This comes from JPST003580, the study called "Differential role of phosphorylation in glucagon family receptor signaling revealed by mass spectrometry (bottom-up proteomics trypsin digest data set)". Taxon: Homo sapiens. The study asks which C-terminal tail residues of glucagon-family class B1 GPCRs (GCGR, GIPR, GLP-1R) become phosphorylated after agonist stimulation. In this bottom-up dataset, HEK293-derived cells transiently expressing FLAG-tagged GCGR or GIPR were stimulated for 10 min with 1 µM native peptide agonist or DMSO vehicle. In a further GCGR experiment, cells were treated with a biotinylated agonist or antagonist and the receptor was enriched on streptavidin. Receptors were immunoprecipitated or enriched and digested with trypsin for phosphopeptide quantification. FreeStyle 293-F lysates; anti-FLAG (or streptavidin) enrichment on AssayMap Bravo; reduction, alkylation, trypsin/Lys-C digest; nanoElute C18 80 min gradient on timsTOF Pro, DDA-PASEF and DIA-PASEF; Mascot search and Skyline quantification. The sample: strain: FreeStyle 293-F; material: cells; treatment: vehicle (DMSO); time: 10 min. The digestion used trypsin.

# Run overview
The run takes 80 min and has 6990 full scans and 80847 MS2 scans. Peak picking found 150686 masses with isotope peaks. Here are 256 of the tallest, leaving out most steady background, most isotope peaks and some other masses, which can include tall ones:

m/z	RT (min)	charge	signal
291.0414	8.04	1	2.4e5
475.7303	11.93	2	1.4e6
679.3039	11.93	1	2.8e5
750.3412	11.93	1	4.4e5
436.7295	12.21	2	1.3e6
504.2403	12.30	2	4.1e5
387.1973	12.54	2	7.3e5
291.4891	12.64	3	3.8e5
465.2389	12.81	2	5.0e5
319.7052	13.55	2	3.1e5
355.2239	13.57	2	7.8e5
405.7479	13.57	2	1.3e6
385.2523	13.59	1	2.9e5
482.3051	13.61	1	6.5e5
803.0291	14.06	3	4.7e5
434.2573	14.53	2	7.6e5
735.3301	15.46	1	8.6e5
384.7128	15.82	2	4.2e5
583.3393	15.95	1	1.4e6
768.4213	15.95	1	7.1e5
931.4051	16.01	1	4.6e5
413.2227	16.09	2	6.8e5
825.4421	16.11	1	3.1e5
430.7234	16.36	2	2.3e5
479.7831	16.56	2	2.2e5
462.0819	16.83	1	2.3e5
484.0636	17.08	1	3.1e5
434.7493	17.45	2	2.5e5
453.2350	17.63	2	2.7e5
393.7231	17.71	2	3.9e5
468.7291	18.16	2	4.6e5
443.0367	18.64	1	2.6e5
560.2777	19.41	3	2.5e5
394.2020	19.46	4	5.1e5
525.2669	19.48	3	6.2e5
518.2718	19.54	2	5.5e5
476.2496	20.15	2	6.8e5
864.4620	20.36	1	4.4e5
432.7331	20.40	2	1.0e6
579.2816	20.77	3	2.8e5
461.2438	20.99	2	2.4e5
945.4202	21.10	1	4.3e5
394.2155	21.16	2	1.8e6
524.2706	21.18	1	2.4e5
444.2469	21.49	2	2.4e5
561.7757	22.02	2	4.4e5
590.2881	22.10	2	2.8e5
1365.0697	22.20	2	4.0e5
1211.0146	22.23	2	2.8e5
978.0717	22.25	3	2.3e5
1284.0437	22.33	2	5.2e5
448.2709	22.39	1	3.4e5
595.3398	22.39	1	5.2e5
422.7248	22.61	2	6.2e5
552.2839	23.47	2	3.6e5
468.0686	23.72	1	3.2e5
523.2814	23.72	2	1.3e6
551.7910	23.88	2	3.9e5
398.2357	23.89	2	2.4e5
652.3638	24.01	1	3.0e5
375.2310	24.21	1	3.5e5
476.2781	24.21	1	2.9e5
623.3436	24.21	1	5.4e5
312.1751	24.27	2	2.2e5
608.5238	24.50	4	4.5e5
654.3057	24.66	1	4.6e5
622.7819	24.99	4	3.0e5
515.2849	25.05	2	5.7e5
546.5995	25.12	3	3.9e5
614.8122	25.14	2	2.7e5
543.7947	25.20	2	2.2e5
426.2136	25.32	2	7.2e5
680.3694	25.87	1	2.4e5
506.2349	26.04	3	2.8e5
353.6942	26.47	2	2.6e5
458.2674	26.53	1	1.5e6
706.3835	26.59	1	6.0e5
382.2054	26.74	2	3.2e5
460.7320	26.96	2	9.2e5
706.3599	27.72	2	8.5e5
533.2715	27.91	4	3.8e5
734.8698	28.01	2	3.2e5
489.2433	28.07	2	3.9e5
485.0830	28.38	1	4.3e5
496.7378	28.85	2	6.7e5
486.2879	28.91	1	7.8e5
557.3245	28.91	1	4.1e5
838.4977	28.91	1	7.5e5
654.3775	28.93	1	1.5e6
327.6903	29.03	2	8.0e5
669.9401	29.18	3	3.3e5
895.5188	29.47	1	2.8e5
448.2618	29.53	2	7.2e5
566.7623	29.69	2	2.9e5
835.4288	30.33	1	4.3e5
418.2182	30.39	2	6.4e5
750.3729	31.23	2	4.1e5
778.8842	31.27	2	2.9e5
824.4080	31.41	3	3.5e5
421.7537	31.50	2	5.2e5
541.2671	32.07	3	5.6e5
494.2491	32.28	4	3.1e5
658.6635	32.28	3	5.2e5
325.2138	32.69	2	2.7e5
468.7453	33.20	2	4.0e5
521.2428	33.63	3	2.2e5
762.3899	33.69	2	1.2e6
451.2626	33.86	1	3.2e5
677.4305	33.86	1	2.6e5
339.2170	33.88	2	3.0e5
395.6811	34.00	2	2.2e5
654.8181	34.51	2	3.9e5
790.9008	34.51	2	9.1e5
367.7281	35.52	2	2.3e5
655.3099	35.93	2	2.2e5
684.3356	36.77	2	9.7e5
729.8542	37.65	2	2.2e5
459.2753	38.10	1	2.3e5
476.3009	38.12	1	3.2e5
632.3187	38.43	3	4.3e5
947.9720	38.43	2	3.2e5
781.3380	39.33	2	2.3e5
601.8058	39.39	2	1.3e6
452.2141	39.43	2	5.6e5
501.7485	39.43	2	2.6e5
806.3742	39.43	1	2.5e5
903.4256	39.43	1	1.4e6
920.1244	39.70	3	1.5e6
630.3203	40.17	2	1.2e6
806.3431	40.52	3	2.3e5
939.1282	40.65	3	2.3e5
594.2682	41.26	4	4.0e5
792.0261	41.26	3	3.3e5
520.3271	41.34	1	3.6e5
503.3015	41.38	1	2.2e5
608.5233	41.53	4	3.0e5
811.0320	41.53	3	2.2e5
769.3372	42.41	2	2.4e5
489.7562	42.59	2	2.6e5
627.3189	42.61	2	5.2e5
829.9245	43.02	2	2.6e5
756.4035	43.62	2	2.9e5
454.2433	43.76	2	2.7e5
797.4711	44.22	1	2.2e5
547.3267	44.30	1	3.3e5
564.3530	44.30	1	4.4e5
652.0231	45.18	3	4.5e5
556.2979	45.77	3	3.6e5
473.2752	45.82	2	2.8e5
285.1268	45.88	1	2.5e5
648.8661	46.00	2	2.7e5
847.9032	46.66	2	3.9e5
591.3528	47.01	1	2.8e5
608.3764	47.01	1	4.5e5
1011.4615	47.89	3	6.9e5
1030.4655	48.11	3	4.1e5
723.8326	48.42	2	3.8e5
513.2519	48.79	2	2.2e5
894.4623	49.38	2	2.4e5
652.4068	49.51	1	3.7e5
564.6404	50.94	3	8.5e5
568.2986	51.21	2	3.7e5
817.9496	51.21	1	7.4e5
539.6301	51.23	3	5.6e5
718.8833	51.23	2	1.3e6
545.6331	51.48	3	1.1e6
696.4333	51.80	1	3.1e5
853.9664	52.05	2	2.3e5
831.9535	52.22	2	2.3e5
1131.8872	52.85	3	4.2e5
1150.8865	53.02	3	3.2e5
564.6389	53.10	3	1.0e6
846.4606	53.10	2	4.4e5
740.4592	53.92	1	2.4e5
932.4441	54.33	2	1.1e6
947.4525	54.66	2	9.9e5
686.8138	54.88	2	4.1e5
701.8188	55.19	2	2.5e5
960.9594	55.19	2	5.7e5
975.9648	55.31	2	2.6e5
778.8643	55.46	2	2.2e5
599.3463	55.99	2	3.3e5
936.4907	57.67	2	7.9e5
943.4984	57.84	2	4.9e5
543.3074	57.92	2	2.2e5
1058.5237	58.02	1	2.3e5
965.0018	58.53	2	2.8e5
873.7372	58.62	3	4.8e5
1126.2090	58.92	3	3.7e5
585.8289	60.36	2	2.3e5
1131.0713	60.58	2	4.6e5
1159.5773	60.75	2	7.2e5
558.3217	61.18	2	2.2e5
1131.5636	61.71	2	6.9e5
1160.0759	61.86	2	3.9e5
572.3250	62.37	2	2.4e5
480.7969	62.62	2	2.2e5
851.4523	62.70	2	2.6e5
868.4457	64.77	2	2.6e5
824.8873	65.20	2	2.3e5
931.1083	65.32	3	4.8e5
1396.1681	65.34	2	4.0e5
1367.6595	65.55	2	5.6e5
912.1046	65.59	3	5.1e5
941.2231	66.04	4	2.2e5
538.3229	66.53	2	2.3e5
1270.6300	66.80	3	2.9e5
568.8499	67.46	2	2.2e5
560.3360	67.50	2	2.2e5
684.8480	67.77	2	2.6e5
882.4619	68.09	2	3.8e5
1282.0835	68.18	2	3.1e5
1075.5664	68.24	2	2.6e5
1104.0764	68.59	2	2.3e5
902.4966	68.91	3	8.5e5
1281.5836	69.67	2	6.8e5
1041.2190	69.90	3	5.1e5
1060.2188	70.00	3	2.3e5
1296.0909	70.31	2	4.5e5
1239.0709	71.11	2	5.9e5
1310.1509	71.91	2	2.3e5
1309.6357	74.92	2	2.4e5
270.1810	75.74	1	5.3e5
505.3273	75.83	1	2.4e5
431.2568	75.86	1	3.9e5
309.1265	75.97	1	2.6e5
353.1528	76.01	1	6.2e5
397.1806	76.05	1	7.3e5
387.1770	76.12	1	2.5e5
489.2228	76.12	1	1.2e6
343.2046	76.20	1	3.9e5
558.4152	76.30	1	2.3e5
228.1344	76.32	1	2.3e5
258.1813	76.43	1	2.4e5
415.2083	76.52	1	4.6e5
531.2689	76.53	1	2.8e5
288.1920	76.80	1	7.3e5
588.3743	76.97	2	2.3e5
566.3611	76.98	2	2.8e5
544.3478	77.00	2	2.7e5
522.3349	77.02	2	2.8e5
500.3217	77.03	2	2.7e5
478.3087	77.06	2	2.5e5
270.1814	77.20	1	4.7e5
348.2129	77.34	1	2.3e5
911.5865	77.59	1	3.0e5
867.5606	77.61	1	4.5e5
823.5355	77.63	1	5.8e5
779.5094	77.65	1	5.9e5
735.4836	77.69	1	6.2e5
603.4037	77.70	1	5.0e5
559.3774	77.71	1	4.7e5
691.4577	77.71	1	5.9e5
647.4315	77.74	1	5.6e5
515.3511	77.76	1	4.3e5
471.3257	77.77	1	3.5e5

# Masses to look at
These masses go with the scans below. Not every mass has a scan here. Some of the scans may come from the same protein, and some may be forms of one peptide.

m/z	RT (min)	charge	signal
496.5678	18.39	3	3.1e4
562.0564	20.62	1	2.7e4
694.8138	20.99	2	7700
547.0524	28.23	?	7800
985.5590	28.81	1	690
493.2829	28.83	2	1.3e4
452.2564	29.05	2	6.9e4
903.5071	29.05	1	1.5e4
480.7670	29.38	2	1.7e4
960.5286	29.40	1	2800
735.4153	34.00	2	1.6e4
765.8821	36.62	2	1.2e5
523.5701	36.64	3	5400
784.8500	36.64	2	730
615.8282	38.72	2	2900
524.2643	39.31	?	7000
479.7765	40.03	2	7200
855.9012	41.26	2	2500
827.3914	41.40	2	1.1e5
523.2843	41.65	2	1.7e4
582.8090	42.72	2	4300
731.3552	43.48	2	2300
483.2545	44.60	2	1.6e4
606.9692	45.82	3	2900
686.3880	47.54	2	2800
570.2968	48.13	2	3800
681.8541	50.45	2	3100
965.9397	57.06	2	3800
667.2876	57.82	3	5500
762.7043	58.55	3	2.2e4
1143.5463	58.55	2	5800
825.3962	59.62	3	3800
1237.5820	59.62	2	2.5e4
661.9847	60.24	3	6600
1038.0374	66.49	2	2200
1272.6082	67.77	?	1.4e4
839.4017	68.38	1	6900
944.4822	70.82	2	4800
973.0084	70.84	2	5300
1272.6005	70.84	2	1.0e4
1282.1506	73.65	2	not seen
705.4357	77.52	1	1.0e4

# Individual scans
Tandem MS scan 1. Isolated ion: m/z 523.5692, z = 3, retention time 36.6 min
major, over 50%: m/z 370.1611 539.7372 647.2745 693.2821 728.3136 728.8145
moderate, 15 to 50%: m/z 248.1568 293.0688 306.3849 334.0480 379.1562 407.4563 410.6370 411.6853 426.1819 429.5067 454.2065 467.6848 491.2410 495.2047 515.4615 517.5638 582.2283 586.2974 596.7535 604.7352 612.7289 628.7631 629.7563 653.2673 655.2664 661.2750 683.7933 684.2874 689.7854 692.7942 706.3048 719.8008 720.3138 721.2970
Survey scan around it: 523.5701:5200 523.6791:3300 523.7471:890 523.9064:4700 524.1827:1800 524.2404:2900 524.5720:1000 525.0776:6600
Peptide call: IAQLEEQLDNETK with a calcium ion in place of two protons (+37.947 Da) (unlocalised) (confidence 90%)
From: Myosin-9 (MYH9, P35579)
Ions assigned:
* 248.16 = y2
* 491.24 = y4
* 379.16 = y6 2+
* 628.76 = y10 2+
* 692.79 = y11 2+
* 728.31 = y12 2+
* 683.79 = y11-H2O 2+
* 684.29 = y11-NH3 2+
* 719.80 = y12-NH3 2+
* 517.56 = p-H2O 3+
* 728.81 = y12 2+ 13C

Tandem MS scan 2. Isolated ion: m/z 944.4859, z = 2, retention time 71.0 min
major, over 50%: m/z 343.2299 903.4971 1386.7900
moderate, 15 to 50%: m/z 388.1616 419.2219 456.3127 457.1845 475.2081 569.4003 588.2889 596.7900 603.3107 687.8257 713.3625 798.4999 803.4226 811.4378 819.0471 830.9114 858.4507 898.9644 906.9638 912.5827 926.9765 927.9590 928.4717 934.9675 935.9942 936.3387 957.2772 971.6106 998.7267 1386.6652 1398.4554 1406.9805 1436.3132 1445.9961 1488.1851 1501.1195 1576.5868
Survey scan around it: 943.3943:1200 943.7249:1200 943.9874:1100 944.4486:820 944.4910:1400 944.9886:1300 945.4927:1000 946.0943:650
Peptide call: GVAC[+57.0215]NPAC[+57.0215]FITQLLPVK (confidence 90%)
From: Alpha-galactosidase A (GLA, P06280)
Ions assigned:
* 343.23 = y3
* 456.31 = y4
* 569.40 = y5
* 798.50 = y7
* 830.91 = y14 2+
* 388.16 = b4
* 906.96 = y16-H2O 2+

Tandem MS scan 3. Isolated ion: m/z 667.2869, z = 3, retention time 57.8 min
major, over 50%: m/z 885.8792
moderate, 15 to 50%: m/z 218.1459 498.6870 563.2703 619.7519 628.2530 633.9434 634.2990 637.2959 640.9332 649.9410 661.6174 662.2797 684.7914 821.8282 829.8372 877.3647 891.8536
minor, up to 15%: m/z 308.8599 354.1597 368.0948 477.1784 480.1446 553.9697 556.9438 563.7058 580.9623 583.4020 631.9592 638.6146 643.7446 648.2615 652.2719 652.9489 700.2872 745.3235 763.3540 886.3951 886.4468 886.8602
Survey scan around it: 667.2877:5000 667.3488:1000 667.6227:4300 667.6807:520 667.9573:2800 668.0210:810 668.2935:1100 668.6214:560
Peptide call: TQLEELEDELQATEDAK and a calcium ion in place of two protons (+37.947 Da), position not fixed by the fragments (confidence 40%)
From: Myosin-9 (MYH9, P35579) (or a close relative), if the peptide is right
Ions assigned:
* 218.15 = y2
* 563.27 = y5
* 634.30 = y6
* 643.74 = y11 2+
* 700.29 = y12 2+
* 885.88 = y15 2+
* 745.32 = y7-NH3
* 877.36 = y15-NH3 2+
* 661.62 = p-NH3 3+

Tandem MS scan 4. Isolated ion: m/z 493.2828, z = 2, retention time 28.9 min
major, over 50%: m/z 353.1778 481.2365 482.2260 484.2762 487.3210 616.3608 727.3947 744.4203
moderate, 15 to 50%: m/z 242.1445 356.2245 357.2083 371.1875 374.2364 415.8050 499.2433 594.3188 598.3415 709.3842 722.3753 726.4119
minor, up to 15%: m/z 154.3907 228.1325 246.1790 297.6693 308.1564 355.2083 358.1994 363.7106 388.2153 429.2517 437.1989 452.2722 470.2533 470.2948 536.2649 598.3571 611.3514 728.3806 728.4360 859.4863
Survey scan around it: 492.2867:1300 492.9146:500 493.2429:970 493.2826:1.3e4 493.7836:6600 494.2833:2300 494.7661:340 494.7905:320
Peptide call: QLQELQVK (confidence 99%)
From: Myosin-9 (MYH9, P35579)
Ions assigned:
* 246.18 = y2
* 374.24 = y3
* 487.32 = y4
* 616.36 = y5
* 744.42 = y6
* 429.25 = y7 2+
* 242.14 = b2
* 499.24 = b4
* 356.22 = y3-H2O
* 357.21 = y3-NH3
* 470.29 = y4-NH3
* 598.36 = y5-H2O
* 726.41 = y6-H2O
* 727.39 = y6-NH3
* 363.71 = y6-H2O 2+
* 353.18 = b3-NH3
* 481.24 = b4-H2O
* 482.23 = b4-NH3
* 594.32 = b5-H2O
* 722.38 = b6-H2O
* 484.28 = p-H2O 2+
* 228.13 = QV internal
* 371.19 = LQE internal
* 470.25 = ELQV internal

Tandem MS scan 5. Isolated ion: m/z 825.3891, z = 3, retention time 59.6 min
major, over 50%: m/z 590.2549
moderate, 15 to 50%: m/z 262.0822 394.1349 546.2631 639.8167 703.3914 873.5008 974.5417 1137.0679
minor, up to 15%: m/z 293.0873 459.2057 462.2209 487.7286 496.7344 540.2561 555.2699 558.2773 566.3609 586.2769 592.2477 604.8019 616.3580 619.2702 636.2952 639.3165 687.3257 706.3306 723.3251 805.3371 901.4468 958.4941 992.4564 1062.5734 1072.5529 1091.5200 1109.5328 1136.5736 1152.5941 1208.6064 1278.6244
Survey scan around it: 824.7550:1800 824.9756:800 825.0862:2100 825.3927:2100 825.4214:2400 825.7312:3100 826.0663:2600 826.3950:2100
Peptide call: QSSGLYSLSSVVSVTSSSQPVTC[+57.0215]N (confidence 90%)
Ions assigned:
* 293.09 = y2
* 394.13 = y3
* 590.25 = y5
* 805.34 = y7
* 636.30 = b6
* 723.33 = b7
* 1109.53 = b11
* 1208.61 = b12
* 619.27 = b6-NH3
* 992.46 = b10-H2O
* 1091.52 = b11-H2O
* 1278.62 = b13-NH3

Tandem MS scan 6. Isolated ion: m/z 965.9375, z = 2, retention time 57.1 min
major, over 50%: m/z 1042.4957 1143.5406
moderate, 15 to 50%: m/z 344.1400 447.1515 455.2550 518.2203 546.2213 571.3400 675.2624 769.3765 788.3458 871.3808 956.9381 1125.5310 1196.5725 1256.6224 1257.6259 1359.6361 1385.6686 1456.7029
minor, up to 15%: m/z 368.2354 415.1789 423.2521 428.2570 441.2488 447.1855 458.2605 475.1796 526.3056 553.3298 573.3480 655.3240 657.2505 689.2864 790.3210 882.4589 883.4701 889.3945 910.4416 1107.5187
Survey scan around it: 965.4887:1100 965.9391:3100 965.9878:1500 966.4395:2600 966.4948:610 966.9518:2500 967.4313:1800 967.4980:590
Peptide call: VEDMAELTC[+57.0215]LNEASVLH (confidence 99%)
From: Myosin-9 (MYH9, P35579) (or a close relative)
Ions assigned:
* 455.26 = y4
* 769.38 = y7
* 882.46 = y8
* 1042.50 = y9
* 1143.54 = y10
* 1256.62 = y11
* 1385.67 = y12
* 1456.70 = y13
* 344.14 = b3
* 475.18 = b4
* 546.22 = b5
* 675.26 = b6
* 788.35 = b7
* 889.39 = b8
* 1125.53 = y10-H2O
* 657.25 = b6-H2O
* 871.38 = b8-H2O
* 447.19 = a4
* 956.94 = p-H2O 2+
* 447.15 = EDMA internal
* 1257.63 = y11 13C

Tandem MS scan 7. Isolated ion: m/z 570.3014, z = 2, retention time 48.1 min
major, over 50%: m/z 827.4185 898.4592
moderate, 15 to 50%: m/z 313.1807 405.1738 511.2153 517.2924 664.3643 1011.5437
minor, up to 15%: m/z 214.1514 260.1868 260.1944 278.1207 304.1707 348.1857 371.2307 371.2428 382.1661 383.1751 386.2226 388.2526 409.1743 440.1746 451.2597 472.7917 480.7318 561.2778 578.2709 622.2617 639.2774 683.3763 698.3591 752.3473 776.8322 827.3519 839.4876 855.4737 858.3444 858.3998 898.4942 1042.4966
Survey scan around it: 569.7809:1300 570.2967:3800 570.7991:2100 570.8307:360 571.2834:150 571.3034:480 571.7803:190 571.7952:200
Peptide call: [+57.0215]-ALAYFEQLK (confidence 90%)
From: Exportin-T (XPOT, O43592)
Ions assigned:
* 260.19 = y2
* 388.25 = y3
* 517.29 = y4
* 664.36 = y5
* 827.42 = y6
* 898.46 = y7
* 1011.54 = y8
* 313.18 = b3
* 752.35 = b6
* 371.23 = y3-NH3
* 214.15 = a2
* 348.19 = LAY internal
* 405.17 = FEQ internal
* 440.17 = YFE internal
* 511.22 = AYFE internal

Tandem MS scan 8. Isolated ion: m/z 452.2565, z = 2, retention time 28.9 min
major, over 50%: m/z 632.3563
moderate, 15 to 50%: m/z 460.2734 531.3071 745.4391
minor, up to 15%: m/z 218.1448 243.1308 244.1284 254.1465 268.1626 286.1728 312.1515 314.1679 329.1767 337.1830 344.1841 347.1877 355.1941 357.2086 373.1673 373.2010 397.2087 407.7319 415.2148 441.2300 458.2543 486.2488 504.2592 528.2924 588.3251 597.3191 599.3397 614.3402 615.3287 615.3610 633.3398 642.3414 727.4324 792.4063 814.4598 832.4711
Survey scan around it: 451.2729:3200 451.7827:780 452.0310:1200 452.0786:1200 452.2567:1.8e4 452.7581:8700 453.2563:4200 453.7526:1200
Peptide call: ASITALEAK (confidence 99%)
From: Myosin-9 (MYH9, P35579)
Ions assigned:
* 218.14 = y2
* 347.19 = y3
* 460.27 = y4
* 531.31 = y5
* 632.36 = y6
* 745.44 = y7
* 832.47 = y8
* 373.20 = b4
* 329.18 = y3-H2O
* 614.34 = y6-H2O
* 615.33 = y6-NH3
* 727.43 = y7-H2O
* 814.46 = y8-H2O
* 407.73 = y8-H2O 2+
* 254.15 = b3-H2O
* 355.19 = b4-H2O
* 243.13 = LE internal
* 268.16 = ITA-H2O internal
* 286.17 = ITA internal
* 314.17 = ALE internal
* 415.21 = TALE internal

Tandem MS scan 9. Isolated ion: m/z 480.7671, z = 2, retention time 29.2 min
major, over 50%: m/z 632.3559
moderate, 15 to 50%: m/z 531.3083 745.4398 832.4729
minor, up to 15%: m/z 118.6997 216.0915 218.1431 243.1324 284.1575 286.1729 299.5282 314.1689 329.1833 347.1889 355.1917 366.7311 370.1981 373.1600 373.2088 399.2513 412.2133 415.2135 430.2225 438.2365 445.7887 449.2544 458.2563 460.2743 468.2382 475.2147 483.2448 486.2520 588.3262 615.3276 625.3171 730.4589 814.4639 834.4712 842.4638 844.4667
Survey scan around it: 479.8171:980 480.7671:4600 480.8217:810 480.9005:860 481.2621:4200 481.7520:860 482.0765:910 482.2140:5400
Against scan 8, this peptide measures about 57.02 Da heavier. The peaks in common include that scan's y3, y4, y5, y6, y7 and y8. Moved by the same mass: that scan's b4 to 430.22.
Peptide call: [+57.0215]-ASITALEAK (confidence 85%)
From: Myosin-9 (MYH9, P35579)
Ions assigned:
* 347.19 = y3
* 460.27 = y4
* 531.31 = y5
* 632.36 = y6
* 745.44 = y7
* 832.47 = y8
* 329.18 = b3
* 430.22 = b4
* 615.33 = y6-NH3
* 814.46 = y8-H2O
* 412.21 = b4-H2O
* 483.24 = b5-H2O
* 243.13 = LE internal
* 286.17 = ITA internal
* 314.17 = ALE internal
* 415.21 = TALE internal

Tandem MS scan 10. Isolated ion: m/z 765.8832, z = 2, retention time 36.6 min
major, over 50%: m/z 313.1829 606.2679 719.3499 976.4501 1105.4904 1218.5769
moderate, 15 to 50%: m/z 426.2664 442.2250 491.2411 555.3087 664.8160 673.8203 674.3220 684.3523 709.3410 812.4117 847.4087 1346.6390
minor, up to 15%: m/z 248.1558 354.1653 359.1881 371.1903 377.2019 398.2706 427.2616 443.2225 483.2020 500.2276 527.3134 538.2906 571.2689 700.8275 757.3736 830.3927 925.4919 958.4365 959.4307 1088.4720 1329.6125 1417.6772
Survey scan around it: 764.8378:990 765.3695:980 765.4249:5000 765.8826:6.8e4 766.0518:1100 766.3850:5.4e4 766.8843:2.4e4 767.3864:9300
Compared with scan 1, this peptide measures about 37.93 Da lighter. Shared peaks include that scan's y2 and y4. Moved by the same mass, divided by the ion's charge: scan 1's y11 2+ to 673.82, y12 2+ to 709.34.
Peptide call: IAQLEEQLDNETK (confidence 99%)
From: Myosin-9 (MYH9, P35579)
Ions assigned:
* 248.16 = y2
* 377.20 = y3
* 491.24 = y4
* 606.27 = y5
* 719.35 = y6
* 847.41 = y7
* 976.45 = y8
* 1105.49 = y9
* 1218.58 = y10
* 1346.64 = y11
* 673.82 = y11 2+
* 1417.68 = y12
* 709.34 = y12 2+
* 313.18 = b3
* 426.27 = b4
* 555.31 = b5
* 684.35 = b6
* 812.41 = b7
* 925.49 = b8
* 359.19 = y3-H2O
* 830.39 = y7-NH3
* 958.44 = y8-H2O
* 959.43 = y8-NH3
* 1088.47 = y9-NH3
* 1329.61 = y11-NH3
* 664.82 = y11-H2O 2+
* 700.83 = y12-NH3 2+
* 398.27 = a4
* 527.31 = a5
* 757.37 = p-NH3 2+
* 371.19 = QLE internal
* 442.23 = AQLE internal
* 500.23 = QLEE internal
* 674.32 = y11 2+ 13C

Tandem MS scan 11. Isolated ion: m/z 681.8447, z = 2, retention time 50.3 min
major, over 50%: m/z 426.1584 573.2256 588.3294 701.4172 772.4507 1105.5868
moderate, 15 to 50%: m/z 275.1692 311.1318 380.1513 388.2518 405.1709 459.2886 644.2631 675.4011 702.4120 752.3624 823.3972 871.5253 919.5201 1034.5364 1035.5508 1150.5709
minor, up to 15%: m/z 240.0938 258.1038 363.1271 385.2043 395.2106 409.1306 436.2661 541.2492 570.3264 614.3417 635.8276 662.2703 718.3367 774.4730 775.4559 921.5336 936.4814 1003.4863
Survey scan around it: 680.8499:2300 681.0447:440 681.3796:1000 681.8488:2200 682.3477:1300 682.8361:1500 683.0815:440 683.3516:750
Peptide call: no reliable match

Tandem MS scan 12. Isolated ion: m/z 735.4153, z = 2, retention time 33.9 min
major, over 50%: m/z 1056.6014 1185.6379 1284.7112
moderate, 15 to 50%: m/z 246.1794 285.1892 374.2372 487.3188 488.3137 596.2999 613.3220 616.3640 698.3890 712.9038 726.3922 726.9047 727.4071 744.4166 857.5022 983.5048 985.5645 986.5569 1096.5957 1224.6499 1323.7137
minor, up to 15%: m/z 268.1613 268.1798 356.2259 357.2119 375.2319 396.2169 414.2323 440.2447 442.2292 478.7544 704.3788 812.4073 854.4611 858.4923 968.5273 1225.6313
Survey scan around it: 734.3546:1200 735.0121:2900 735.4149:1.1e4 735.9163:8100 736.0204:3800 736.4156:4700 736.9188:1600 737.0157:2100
Compared with scan 4, the neutral mass is about 484.26 Da heavier. Shared peaks include scan 4's y2, y3, y4, y5 and y6. Shifted by that mass: that scan's b4 to 983.50 (b8 here).
Peptide call: [+57.0215]-KVEAQLQELQVK (confidence 90%)
From: Myosin-9 (MYH9, P35579)
Ions assigned:
* 246.18 = y2
* 374.24 = y3
* 487.32 = y4
* 616.36 = y5
* 744.42 = y6
* 857.50 = y7
* 985.56 = y8
* 1056.60 = y9
* 1185.64 = y10
* 1284.71 = y11
* 285.19 = b2
* 414.23 = b3
* 613.32 = b5
* 854.46 = b7
* 983.50 = b8
* 1096.60 = b9
* 1224.65 = b10
* 1323.71 = b11
* 356.23 = y3-H2O
* 357.21 = y3-NH3
* 727.41 = y6-NH3
* 968.53 = y8-NH3
* 268.16 = b2-NH3
* 396.22 = b3-H2O
* 596.30 = b5-NH3
* 726.90 = p-NH3 2+
* 442.23 = EAQL internal

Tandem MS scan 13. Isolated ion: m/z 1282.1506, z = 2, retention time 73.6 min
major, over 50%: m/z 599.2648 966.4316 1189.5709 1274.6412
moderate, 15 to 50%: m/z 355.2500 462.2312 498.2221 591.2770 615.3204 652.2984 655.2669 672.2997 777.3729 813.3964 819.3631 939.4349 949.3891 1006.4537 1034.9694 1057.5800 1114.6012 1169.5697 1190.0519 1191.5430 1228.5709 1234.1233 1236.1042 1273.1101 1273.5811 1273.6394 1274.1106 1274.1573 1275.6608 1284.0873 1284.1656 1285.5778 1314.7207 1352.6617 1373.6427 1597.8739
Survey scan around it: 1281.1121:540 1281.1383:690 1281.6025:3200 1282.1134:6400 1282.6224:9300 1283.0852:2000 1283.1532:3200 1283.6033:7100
Peptide call: QWVEEFFPSVSLGDPTLETLLR (confidence 90%)
From: Lipase maturation factor 2 (LMF2, Q9BU23)
Ions assigned:
* 1057.58 = y9
* 1114.60 = y10
* 1314.72 = y12
* 1597.87 = y15
* 672.30 = b5
* 819.36 = b6
* 966.43 = b7
* 655.27 = b5-NH3
* 1273.64 = p-NH3 2+

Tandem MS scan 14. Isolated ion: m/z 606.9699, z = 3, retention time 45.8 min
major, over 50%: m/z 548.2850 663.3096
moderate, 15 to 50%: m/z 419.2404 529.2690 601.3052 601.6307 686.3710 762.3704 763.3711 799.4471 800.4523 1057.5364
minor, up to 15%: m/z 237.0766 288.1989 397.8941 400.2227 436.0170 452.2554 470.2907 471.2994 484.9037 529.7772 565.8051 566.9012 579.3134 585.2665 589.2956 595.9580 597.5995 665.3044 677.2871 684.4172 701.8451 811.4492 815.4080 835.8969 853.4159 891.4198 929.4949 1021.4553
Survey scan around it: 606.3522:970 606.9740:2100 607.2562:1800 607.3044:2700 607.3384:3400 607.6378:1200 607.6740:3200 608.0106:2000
Peptide call: no reliable match

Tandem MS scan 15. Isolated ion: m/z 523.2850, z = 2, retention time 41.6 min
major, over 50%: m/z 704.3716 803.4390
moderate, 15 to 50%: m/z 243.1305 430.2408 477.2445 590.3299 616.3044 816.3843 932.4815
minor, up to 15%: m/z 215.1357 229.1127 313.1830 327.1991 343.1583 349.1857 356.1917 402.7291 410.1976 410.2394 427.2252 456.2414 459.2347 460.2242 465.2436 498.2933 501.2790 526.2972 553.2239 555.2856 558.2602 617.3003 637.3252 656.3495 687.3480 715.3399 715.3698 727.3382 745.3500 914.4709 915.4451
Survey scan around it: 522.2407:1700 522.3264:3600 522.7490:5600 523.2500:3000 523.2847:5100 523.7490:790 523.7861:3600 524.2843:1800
Peptide call: LEVNLQAMK (confidence 99%)
From: Myosin-9 (MYH9, P35579)
Ions assigned:
* 349.19 = y3
* 477.24 = y4
* 590.33 = y5
* 704.37 = y6
* 803.44 = y7
* 932.48 = y8
* 243.13 = b2
* 456.24 = b4
* 459.23 = y4-H2O
* 460.22 = y4-NH3
* 687.35 = y6-NH3
* 914.47 = y8-H2O
* 915.45 = y8-NH3
* 215.14 = a2
* 313.18 = LQA internal
* 327.20 = VNL internal
* 343.16 = EVN internal
* 356.19 = NLQ internal
* 427.23 = NLQA internal
Probably co-isolated: DLAEDAPWK (2+), giving y3 430.24, y4 501.28, y5 616.30, y6 745.35, y7 816.38

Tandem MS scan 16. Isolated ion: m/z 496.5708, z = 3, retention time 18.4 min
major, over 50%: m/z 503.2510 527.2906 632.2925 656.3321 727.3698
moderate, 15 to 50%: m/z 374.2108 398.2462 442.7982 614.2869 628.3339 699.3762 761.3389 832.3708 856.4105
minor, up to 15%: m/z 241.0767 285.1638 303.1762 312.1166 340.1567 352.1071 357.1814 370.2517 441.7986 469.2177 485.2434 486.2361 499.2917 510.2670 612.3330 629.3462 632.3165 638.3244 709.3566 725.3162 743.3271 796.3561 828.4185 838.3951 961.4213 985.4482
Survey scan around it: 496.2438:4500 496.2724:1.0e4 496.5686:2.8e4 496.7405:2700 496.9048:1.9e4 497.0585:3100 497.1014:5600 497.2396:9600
Peptide call: RQLEEAEEEAQR (confidence 99%)
From: Myosin-9 (MYH9, P35579)
Ions assigned:
* 303.18 = y2
* 374.21 = y3
* 503.25 = y4
* 632.29 = y5
* 761.34 = y6
* 832.37 = y7
* 961.42 = y8
* 285.16 = b2
* 398.25 = b3
* 527.29 = b4
* 656.33 = b5
* 727.37 = b6
* 856.41 = b7
* 985.45 = b8
* 357.18 = y3-NH3
* 485.24 = y4-H2O
* 486.24 = y4-NH3
* 614.29 = y5-H2O
* 743.33 = y6-H2O
* 510.27 = b4-NH3
* 638.32 = b5-H2O
* 709.36 = b6-H2O
* 838.40 = b7-H2O
* 370.25 = a3
* 499.29 = a4
* 628.33 = a5
* 699.38 = a6
* 828.42 = a7

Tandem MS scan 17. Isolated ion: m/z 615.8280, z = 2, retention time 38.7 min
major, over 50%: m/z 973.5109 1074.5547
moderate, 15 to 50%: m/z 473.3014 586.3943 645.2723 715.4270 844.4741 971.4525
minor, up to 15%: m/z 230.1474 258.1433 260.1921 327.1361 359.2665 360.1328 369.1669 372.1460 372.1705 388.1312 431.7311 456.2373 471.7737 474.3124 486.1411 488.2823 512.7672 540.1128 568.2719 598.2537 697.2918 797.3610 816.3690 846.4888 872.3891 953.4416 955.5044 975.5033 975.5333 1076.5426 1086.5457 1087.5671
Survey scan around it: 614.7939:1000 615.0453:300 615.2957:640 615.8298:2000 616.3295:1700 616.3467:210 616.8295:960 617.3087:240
Peptide call: [+57.0215]-VTEEEINVLK (confidence 85%)
From: Ankycorbin (RAI14, Q9P0K7)
Ions assigned:
* 260.19 = y2
* 359.27 = y3
* 473.30 = y4
* 586.39 = y5
* 715.43 = y6
* 844.47 = y7
* 973.51 = y8
* 1074.55 = y9
* 258.14 = b2
* 645.27 = b5
* 872.39 = b7
* 971.45 = b8
* 955.50 = y8-H2O
* 369.17 = b3-H2O
* 953.44 = b8-H2O
* 230.15 = a2
* 372.17 = EEI internal
* 388.13 = EEE internal
* 456.24 = EINV internal

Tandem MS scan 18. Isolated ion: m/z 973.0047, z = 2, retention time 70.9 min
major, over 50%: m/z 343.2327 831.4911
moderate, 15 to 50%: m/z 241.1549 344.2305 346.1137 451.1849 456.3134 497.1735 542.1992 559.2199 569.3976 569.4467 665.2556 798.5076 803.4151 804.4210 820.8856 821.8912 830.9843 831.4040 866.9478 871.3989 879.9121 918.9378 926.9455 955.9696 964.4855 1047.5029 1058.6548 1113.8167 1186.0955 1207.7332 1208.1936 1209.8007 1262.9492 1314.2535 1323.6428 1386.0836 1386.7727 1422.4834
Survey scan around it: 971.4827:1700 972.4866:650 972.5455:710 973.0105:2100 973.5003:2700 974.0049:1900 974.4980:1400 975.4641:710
Peptide call: [+57.0215]-GVAC[+57.0215]NPAC[+57.0215]FITQLLPVK (confidence 25%)
From: Alpha-galactosidase A (GLA, P06280), if the peptide is right
Ions assigned:
* 343.23 = y3
* 456.31 = y4
* 569.40 = y5
* 798.51 = y7
* 1058.65 = y9
* 1386.77 = y12
* 559.22 = b5
* 542.20 = b5-NH3
* 964.49 = p-NH3 2+
* 346.11 = AC[+57.0215]N internal

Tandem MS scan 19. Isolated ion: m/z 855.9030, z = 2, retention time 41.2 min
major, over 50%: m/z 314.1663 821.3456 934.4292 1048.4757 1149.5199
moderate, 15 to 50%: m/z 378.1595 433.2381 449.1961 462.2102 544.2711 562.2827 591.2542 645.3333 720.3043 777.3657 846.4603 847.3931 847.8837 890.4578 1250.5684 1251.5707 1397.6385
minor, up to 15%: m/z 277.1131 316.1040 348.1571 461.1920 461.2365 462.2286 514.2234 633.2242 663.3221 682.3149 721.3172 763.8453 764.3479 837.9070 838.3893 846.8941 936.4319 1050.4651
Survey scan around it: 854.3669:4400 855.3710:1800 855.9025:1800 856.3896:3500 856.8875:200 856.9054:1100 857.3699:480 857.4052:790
Peptide call: IAEFTTNLTEEE[+57.0215]EK (confidence 35%); alternatively IAEFTTNLTEEEE[+57.0215]K (confidence 30%); alternatively IAEFTTNLTEE[+57.0215]EEK (confidence 5%)
These differ only in where the modification sits.
From: Myosin-9 (MYH9, P35579), if the peptide is right
Ions assigned (first sequence):
* 462.21 = y3
* 591.25 = y4
* 720.30 = y5
* 821.35 = y6
* 934.43 = y7
* 1048.48 = y8
* 1149.52 = y9
* 1250.57 = y10
* 1397.64 = y11
* 763.85 = y12 2+
* 314.17 = b3
* 461.24 = b4
* 562.28 = b5
* 663.32 = b6
* 777.37 = b7
* 890.46 = b8
* 544.27 = b5-H2O
* 846.89 = p-H2O 2+
* 847.39 = p-NH3 2+
* 764.35 = y12 2+ 13C
* 1251.57 = y10 13C

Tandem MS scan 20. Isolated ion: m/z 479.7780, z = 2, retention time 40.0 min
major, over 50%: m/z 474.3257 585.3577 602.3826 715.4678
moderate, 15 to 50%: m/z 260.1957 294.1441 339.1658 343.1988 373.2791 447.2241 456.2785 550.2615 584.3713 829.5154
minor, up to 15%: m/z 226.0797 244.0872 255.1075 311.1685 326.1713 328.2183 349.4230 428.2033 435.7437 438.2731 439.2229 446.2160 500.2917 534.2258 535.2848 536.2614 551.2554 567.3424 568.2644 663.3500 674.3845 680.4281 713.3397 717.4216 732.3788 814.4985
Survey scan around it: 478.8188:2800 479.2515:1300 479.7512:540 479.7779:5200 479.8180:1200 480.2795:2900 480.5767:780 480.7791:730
Peptide call: ENIQTLLK (confidence 99%)
From: Ankycorbin (RAI14, Q9P0K7)
Ions assigned:
* 260.20 = y2
* 373.28 = y3
* 474.33 = y4
* 602.38 = y5
* 715.47 = y6
* 829.52 = y7
* 584.37 = y5-H2O
* 585.36 = y5-NH3
* 226.08 = b2-H2O
* 339.17 = b3-H2O
* 568.26 = b5-H2O
* 343.20 = IQT internal
* 456.28 = IQTL internal

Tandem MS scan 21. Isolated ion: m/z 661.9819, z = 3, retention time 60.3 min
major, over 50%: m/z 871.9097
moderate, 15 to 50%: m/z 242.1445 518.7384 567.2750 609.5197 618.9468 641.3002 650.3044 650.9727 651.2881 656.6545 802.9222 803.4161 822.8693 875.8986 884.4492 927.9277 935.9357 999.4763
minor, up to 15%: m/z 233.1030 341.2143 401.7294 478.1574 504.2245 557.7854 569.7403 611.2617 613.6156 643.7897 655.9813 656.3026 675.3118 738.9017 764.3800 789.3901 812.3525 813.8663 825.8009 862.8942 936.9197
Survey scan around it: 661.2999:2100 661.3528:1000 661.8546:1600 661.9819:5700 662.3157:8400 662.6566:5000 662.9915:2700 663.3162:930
Peptide call: LQVELDNVTGLLSQSDSK plus a calcium ion in place of two protons (+37.947 Da), site not determined (confidence 40%)
From: Myosin-9 (MYH9, P35579), if the peptide is right
Ions assigned:
* 651.29 = y6
* 764.38 = y7
* 871.91 = y16 2+
* 935.94 = y17 2+
* 341.21 = b3
* 813.87 = y15-NH3 2+
* 862.89 = y16-H2O 2+
* 655.98 = p-H2O 3+
* 656.30 = p-NH3 3+

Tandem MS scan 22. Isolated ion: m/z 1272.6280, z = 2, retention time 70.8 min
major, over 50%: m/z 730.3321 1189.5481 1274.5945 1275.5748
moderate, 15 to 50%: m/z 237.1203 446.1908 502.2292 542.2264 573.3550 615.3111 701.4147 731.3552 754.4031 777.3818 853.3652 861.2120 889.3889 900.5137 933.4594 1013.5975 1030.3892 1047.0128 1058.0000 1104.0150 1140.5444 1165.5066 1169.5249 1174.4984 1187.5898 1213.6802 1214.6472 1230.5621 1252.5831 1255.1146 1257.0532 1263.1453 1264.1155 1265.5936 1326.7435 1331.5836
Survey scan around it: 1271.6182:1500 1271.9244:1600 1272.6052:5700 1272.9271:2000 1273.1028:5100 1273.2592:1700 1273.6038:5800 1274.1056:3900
Peptide call: [+57.0215]-LEGDSTDLSDQIAELQAQIAELK (confidence 30%)
From: Myosin-9 (MYH9, P35579), if the peptide is right
Ions assigned:
* 573.36 = y5
* 701.41 = y6
* 900.51 = y8
* 1013.60 = y9
* 1213.68 = y11
* 1326.74 = y12
* 1187.59 = y22 2+
* 1331.58 = b12
* 1264.12 = p-NH3 2+

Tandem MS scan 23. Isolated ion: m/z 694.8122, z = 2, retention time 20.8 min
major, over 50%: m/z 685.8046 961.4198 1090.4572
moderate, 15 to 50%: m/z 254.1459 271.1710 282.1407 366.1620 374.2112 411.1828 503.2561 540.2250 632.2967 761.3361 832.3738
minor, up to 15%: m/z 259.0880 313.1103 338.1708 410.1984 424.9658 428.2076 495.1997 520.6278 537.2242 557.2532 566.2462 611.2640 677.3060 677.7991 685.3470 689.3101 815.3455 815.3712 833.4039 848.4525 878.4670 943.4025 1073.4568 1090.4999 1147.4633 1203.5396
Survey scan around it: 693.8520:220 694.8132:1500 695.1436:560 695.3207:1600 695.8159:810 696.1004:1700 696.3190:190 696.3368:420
Compared with scan 16, the neutral mass is about 99.08 Da lighter. The peaks in common include that scan's y3, y4, y5, y6, y7 and y8. Shifted by that mass: that scan's b4 to 428.21 (b3 here), b5 to 557.25 (b4 here).
Peptide call: [+57.0215]-QLEEAEEEAQR (confidence 70%)
From: Myosin-9 (MYH9, P35579), if the peptide is right
Ions assigned:
* 374.21 = y3
* 503.26 = y4
* 632.30 = y5
* 761.34 = y6
* 832.37 = y7
* 961.42 = y8
* 1090.46 = y9
* 1203.54 = y10
* 428.21 = b3
* 557.25 = b4
* 815.35 = y7-NH3
* 943.40 = y8-H2O
* 537.22 = y9-NH3 2+
* 282.14 = b2-NH3
* 410.20 = b3-H2O
* 411.18 = b3-NH3
* 540.23 = b4-NH3
* 611.26 = b5-NH3
* 271.17 = a2
* 685.80 = p-H2O 2+

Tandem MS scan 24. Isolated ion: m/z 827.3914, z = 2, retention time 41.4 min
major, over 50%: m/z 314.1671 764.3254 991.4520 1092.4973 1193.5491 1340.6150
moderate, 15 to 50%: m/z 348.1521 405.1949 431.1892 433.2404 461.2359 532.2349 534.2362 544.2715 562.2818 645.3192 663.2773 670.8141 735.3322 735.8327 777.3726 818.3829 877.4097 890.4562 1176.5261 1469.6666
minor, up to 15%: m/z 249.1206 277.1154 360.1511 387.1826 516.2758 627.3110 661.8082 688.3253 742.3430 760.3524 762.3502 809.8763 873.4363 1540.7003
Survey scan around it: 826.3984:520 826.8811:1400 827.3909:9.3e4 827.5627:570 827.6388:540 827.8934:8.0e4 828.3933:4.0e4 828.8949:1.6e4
Peptide call: IAEFTTNLTEEEEK (confidence 99%)
From: Myosin-9 (MYH9, P35579)
Ions assigned:
* 405.19 = y3
* 534.24 = y4
* 663.28 = y5
* 764.33 = y6
* 877.41 = y7
* 991.45 = y8
* 1092.50 = y9
* 1193.55 = y10
* 1340.62 = y11
* 670.81 = y11 2+
* 1469.67 = y12
* 735.33 = y12 2+
* 1540.70 = y13
* 314.17 = b3
* 461.24 = b4
* 562.28 = b5
* 777.37 = b7
* 890.46 = b8
* 387.18 = y3-H2O
* 1176.53 = y10-NH3
* 661.81 = y11-H2O 2+
* 544.27 = b5-H2O
* 645.32 = b6-H2O
* 760.35 = b7-NH3
* 873.44 = b8-NH3
* 433.24 = a4
* 818.38 = p-H2O 2+
* 249.12 = FT internal
* 277.12 = EF internal
* 348.15 = AEF internal
* 735.83 = y12 2+ 13C

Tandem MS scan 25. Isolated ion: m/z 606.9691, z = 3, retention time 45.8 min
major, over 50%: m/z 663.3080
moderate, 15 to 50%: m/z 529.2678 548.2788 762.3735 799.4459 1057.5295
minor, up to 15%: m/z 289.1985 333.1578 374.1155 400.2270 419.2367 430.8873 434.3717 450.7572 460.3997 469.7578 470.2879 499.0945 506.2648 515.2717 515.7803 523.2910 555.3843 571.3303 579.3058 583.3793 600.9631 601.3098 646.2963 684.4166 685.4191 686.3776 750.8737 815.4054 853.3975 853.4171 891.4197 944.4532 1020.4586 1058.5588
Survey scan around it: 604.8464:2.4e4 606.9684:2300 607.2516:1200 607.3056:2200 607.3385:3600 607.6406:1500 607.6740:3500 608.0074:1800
Peptide call: unknown

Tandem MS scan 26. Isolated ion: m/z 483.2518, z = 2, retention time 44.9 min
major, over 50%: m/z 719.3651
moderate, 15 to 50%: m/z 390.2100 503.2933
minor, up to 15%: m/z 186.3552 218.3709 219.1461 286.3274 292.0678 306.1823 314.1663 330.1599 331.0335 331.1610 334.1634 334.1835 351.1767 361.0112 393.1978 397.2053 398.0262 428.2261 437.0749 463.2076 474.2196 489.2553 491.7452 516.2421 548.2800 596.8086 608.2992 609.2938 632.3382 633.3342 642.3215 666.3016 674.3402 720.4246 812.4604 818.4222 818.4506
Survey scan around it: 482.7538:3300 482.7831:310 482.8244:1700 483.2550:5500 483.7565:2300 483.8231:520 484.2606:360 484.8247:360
Peptide call: none found

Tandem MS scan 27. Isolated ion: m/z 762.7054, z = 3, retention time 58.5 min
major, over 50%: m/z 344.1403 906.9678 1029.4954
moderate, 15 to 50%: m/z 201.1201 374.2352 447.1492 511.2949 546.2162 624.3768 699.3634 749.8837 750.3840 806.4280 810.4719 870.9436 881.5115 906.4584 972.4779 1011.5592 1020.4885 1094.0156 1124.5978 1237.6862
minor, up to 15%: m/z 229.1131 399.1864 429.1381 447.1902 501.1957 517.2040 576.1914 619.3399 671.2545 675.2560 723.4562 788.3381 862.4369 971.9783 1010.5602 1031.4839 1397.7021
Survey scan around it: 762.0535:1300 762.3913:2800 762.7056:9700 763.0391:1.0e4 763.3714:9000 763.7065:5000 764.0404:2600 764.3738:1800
Compared with scan 6, the neutral mass is about 355.23 Da heavier. Recurring here: that scan's b3, b5, b6 and b7. Shifted by that mass: scan 6's y4 to 810.47 (y7 here), y7 to 1124.60 (y10 here), y8 to 1237.69 (y11 here), y9 to 1397.70 (y12 here).
Peptide call: VEDMAELTC[+57.0215]LNEASVLHNLK (confidence 99%)
From: Myosin-9 (MYH9, P35579) (or a close relative)
Ions assigned:
* 374.24 = y3
* 511.29 = y4
* 624.38 = y5
* 723.46 = y6
* 810.47 = y7
* 881.51 = y8
* 1010.56 = y9
* 1124.60 = y10
* 1237.69 = y11
* 619.34 = y11 2+
* 1397.70 = y12
* 699.36 = y12 2+
* 749.88 = y13 2+
* 806.43 = y14 2+
* 870.94 = y15 2+
* 906.46 = y16 2+
* 971.98 = y17 2+
* 1029.50 = y18 2+
* 1094.02 = y19 2+
* 229.11 = b2
* 344.14 = b3
* 546.22 = b5
* 675.26 = b6
* 788.34 = b7
* 862.44 = y15-NH3 2+
* 1020.49 = y18-H2O 2+
* 201.12 = a2
* 447.15 = EDMA internal
* 517.20 = C[+57.0215]LNE internal
* 906.97 = y16 2+ 13C
* 972.48 = y17 2+ 13C
* 1011.56 = y9 13C

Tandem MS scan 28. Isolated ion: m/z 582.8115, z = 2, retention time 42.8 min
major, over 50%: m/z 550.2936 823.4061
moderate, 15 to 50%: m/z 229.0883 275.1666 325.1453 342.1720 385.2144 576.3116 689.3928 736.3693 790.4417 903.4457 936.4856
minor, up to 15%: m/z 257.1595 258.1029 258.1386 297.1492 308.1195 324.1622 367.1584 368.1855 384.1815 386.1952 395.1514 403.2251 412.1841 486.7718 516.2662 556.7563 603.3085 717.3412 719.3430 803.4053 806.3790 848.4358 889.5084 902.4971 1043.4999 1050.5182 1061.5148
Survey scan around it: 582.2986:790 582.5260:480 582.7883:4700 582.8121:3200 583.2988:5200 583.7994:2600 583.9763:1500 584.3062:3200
Peptide call: SSTVTLGC[+57.0215]LVK (confidence 99%)
Ions assigned:
* 576.31 = y5
* 689.39 = y6
* 790.44 = y7
* 889.51 = y8
* 486.77 = y9-H2O 2+
* 258.10 = b3-H2O

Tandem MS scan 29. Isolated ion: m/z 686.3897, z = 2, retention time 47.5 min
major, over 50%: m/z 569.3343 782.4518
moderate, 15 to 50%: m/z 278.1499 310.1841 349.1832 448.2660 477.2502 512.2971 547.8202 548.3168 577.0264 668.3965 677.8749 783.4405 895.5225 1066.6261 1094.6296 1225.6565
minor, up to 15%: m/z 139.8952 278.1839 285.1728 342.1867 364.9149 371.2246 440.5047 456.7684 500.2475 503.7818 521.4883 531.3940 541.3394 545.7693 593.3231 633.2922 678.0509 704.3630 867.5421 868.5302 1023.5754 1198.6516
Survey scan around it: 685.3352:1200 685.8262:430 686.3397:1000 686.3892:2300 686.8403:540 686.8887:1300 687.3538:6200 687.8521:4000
Against scan 15, the neutral mass is about 326.21 Da heavier. The peaks in common include that scan's y3, y4 and y6. Moved by the same mass: that scan's b2 to 569.33 (b4 here), b4 to 782.45 (b6 here).
Peptide call: [+57.0215]-LRLEVNLQAMK (confidence 70%)
From: Myosin-9 (MYH9, P35579), if the peptide is right
Ions assigned:
* 278.15 = y2
* 349.18 = y3
* 477.25 = y4
* 704.36 = y6
* 569.33 = b4
* 668.40 = b5
* 782.45 = b6
* 895.52 = b7
* 448.27 = b7 2+
* 1023.58 = b8
* 512.30 = b8 2+
* 1094.63 = b9
* 547.82 = b9 2+
* 1225.66 = b10
* 310.18 = b2-NH3
* 503.78 = b8-NH3 2+
* 541.34 = a4
* 1066.63 = a9
* 677.87 = p-NH3 2+
* 548.32 = b9 2+ 13C

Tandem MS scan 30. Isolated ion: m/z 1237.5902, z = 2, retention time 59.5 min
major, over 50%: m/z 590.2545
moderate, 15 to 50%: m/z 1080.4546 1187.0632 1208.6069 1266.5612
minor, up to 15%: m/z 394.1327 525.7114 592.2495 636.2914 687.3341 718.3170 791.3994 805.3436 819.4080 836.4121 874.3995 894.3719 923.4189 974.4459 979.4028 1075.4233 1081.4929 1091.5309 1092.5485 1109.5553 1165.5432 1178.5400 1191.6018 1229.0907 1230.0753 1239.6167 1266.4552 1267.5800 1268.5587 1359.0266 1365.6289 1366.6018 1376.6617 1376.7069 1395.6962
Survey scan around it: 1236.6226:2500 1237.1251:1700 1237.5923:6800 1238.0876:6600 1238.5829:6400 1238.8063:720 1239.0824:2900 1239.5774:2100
Same neutral mass as scan 5, in a different charge state and at about the same time. Recurring here: scan 5's b6, b11, b12, y3, y5 and y7.
Peptide call: QSSGLYSLSSVVSVTSSSQPVTC[+57.0215]N (confidence 90%)
Ions assigned:
* 394.13 = y3
* 590.25 = y5
* 718.32 = y6
* 805.34 = y7
* 979.40 = y9
* 1080.45 = y10
* 1266.56 = y12
* 1365.63 = y13
* 636.29 = b6
* 836.41 = b8
* 1109.56 = b11
* 1208.61 = b12
* 1091.53 = b11-H2O
* 1191.60 = b12-NH3
* 1376.71 = b14-H2O
* 1229.09 = p-NH3 2+

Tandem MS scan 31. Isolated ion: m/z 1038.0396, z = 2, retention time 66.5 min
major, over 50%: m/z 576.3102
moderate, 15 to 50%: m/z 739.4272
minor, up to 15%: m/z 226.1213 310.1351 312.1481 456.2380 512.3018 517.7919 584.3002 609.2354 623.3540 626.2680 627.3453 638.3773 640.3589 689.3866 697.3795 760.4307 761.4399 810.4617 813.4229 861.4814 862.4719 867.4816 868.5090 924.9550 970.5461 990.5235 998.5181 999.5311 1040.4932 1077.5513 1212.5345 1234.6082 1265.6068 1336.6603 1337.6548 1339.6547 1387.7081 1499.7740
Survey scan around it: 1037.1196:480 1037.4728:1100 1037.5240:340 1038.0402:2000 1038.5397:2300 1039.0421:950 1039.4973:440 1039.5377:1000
Peptide call: not identified

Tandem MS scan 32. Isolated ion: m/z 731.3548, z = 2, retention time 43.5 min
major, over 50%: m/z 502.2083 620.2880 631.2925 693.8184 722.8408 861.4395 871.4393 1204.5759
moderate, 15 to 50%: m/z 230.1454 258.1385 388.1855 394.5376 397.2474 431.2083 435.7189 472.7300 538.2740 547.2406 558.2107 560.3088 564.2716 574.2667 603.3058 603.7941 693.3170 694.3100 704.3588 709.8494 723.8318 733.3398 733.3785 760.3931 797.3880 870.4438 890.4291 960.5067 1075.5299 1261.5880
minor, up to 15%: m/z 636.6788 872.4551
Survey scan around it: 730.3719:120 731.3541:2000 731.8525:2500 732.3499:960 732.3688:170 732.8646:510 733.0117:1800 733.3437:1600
Peptide call: [+57.0215]-SLEDVTAEYIHK (confidence 55%); alternatively SLE[+57.0215]DVTAEYIHK (confidence 20%)
These differ only in where the modification sits.
From: Ankycorbin (RAI14, Q9P0K7), if the peptide is right
Ions assigned (first sequence):
* 397.25 = y3
* 560.31 = y4
* 760.39 = y6
* 861.44 = y7
* 960.51 = y8
* 1075.53 = y9
* 538.27 = y9 2+
* 1204.58 = y10
* 258.14 = b2
* 502.21 = b4
* 230.15 = a2
* 722.84 = p-NH3 2+

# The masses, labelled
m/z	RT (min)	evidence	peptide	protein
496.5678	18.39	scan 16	RQLEEAEEEAQR	MYH9
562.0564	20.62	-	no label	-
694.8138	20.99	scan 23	[+57.0215]-QLEEAEEEAQR (uncertain)	MYH9, if the peptide is right
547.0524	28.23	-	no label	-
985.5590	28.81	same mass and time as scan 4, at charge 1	QLQELQVK	MYH9
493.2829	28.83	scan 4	QLQELQVK	MYH9
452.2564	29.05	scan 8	ASITALEAK	MYH9
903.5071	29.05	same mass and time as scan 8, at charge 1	ASITALEAK	MYH9
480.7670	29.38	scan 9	[+57.0215]-ASITALEAK	MYH9
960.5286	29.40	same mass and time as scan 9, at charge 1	[+57.0215]-ASITALEAK	MYH9
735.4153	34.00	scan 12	[+57.0215]-KVEAQLQELQVK	MYH9
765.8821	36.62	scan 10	IAQLEEQLDNETK	MYH9
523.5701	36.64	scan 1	IAQLEEQLDNETK + a calcium ion in place of two protons (+37.947 Da) (site open)	MYH9
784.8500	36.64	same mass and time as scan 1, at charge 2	IAQLEEQLDNETK, carrying a calcium ion in place of two protons (+37.947 Da) at an undetermined site	MYH9
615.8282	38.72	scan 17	[+57.0215]-VTEEEINVLK	RAI14
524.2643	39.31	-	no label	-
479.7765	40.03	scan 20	ENIQTLLK	RAI14
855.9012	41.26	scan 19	IAEFTTNLTEEE[+57.0215]EK (only a guess)	MYH9, if the peptide is right
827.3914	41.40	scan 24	IAEFTTNLTEEEEK	MYH9
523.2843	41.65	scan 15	LEVNLQAMK	MYH9
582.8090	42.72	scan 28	SSTVTLGC[+57.0215]LVK	-
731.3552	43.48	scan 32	[+57.0215]-SLEDVTAEYIHK (uncertain)	RAI14, if the peptide is right
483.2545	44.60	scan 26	no label	-
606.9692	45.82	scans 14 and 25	no label	-
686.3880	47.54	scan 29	[+57.0215]-LRLEVNLQAMK (uncertain)	MYH9, if the peptide is right
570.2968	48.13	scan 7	[+57.0215]-ALAYFEQLK	XPOT
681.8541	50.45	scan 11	no label	-
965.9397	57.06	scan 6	VEDMAELTC[+57.0215]LNEASVLH	MYH9 (or a close relative)
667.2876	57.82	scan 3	TQLEELEDELQATEDAK with a calcium ion in place of two protons (+37.947 Da); the site is not settled (only a guess)	MYH9 (or a close relative), if the peptide is right
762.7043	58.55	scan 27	VEDMAELTC[+57.0215]LNEASVLHNLK	MYH9 (or a close relative)
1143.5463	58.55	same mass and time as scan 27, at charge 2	VEDMAELTC[+57.0215]LNEASVLHNLK	MYH9 (or a close relative)
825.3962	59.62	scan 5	QSSGLYSLSSVVSVTSSSQPVTC[+57.0215]N	-
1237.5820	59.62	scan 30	QSSGLYSLSSVVSVTSSSQPVTC[+57.0215]N	-
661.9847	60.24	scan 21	LQVELDNVTGLLSQSDSK and a calcium ion in place of two protons (+37.947 Da), position not fixed by the fragments (only a guess)	MYH9, if the peptide is right
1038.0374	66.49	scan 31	no label	-
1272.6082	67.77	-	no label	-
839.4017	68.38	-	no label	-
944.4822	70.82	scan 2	GVAC[+57.0215]NPAC[+57.0215]FITQLLPVK	GLA
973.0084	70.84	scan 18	[+57.0215]-GVAC[+57.0215]NPAC[+57.0215]FITQLLPVK (only a guess)	GLA, if the peptide is right
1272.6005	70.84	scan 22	[+57.0215]-LEGDSTDLSDQIAELQAQIAELK (only a guess)	MYH9, if the peptide is right
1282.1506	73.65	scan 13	QWVEEFFPSVSLGDPTLETLLR	LMF2
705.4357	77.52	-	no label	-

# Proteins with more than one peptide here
- Scans 1, 4, 6, 8, 9, 10, 12, 15, 16, 24 and 27: 9 peptides of Myosin-9 (MYH9, P35579). These scans cover residues 83-102, 1001-1014, 1249-1260, 1558-1566, 1807-1828 and 1877-1888 of its 1960 residues. 2 of the peptides could also come from a close relative. Scans 3, 19, 21, 22, 23 and 29 may belong here too.
- Scans 17 and 20: 2 peptides of Ankycorbin (RAI14, Q9P0K7). These scans cover residues 527-536 and 836-843 of its 980 residues. Scan 32 may belong here too.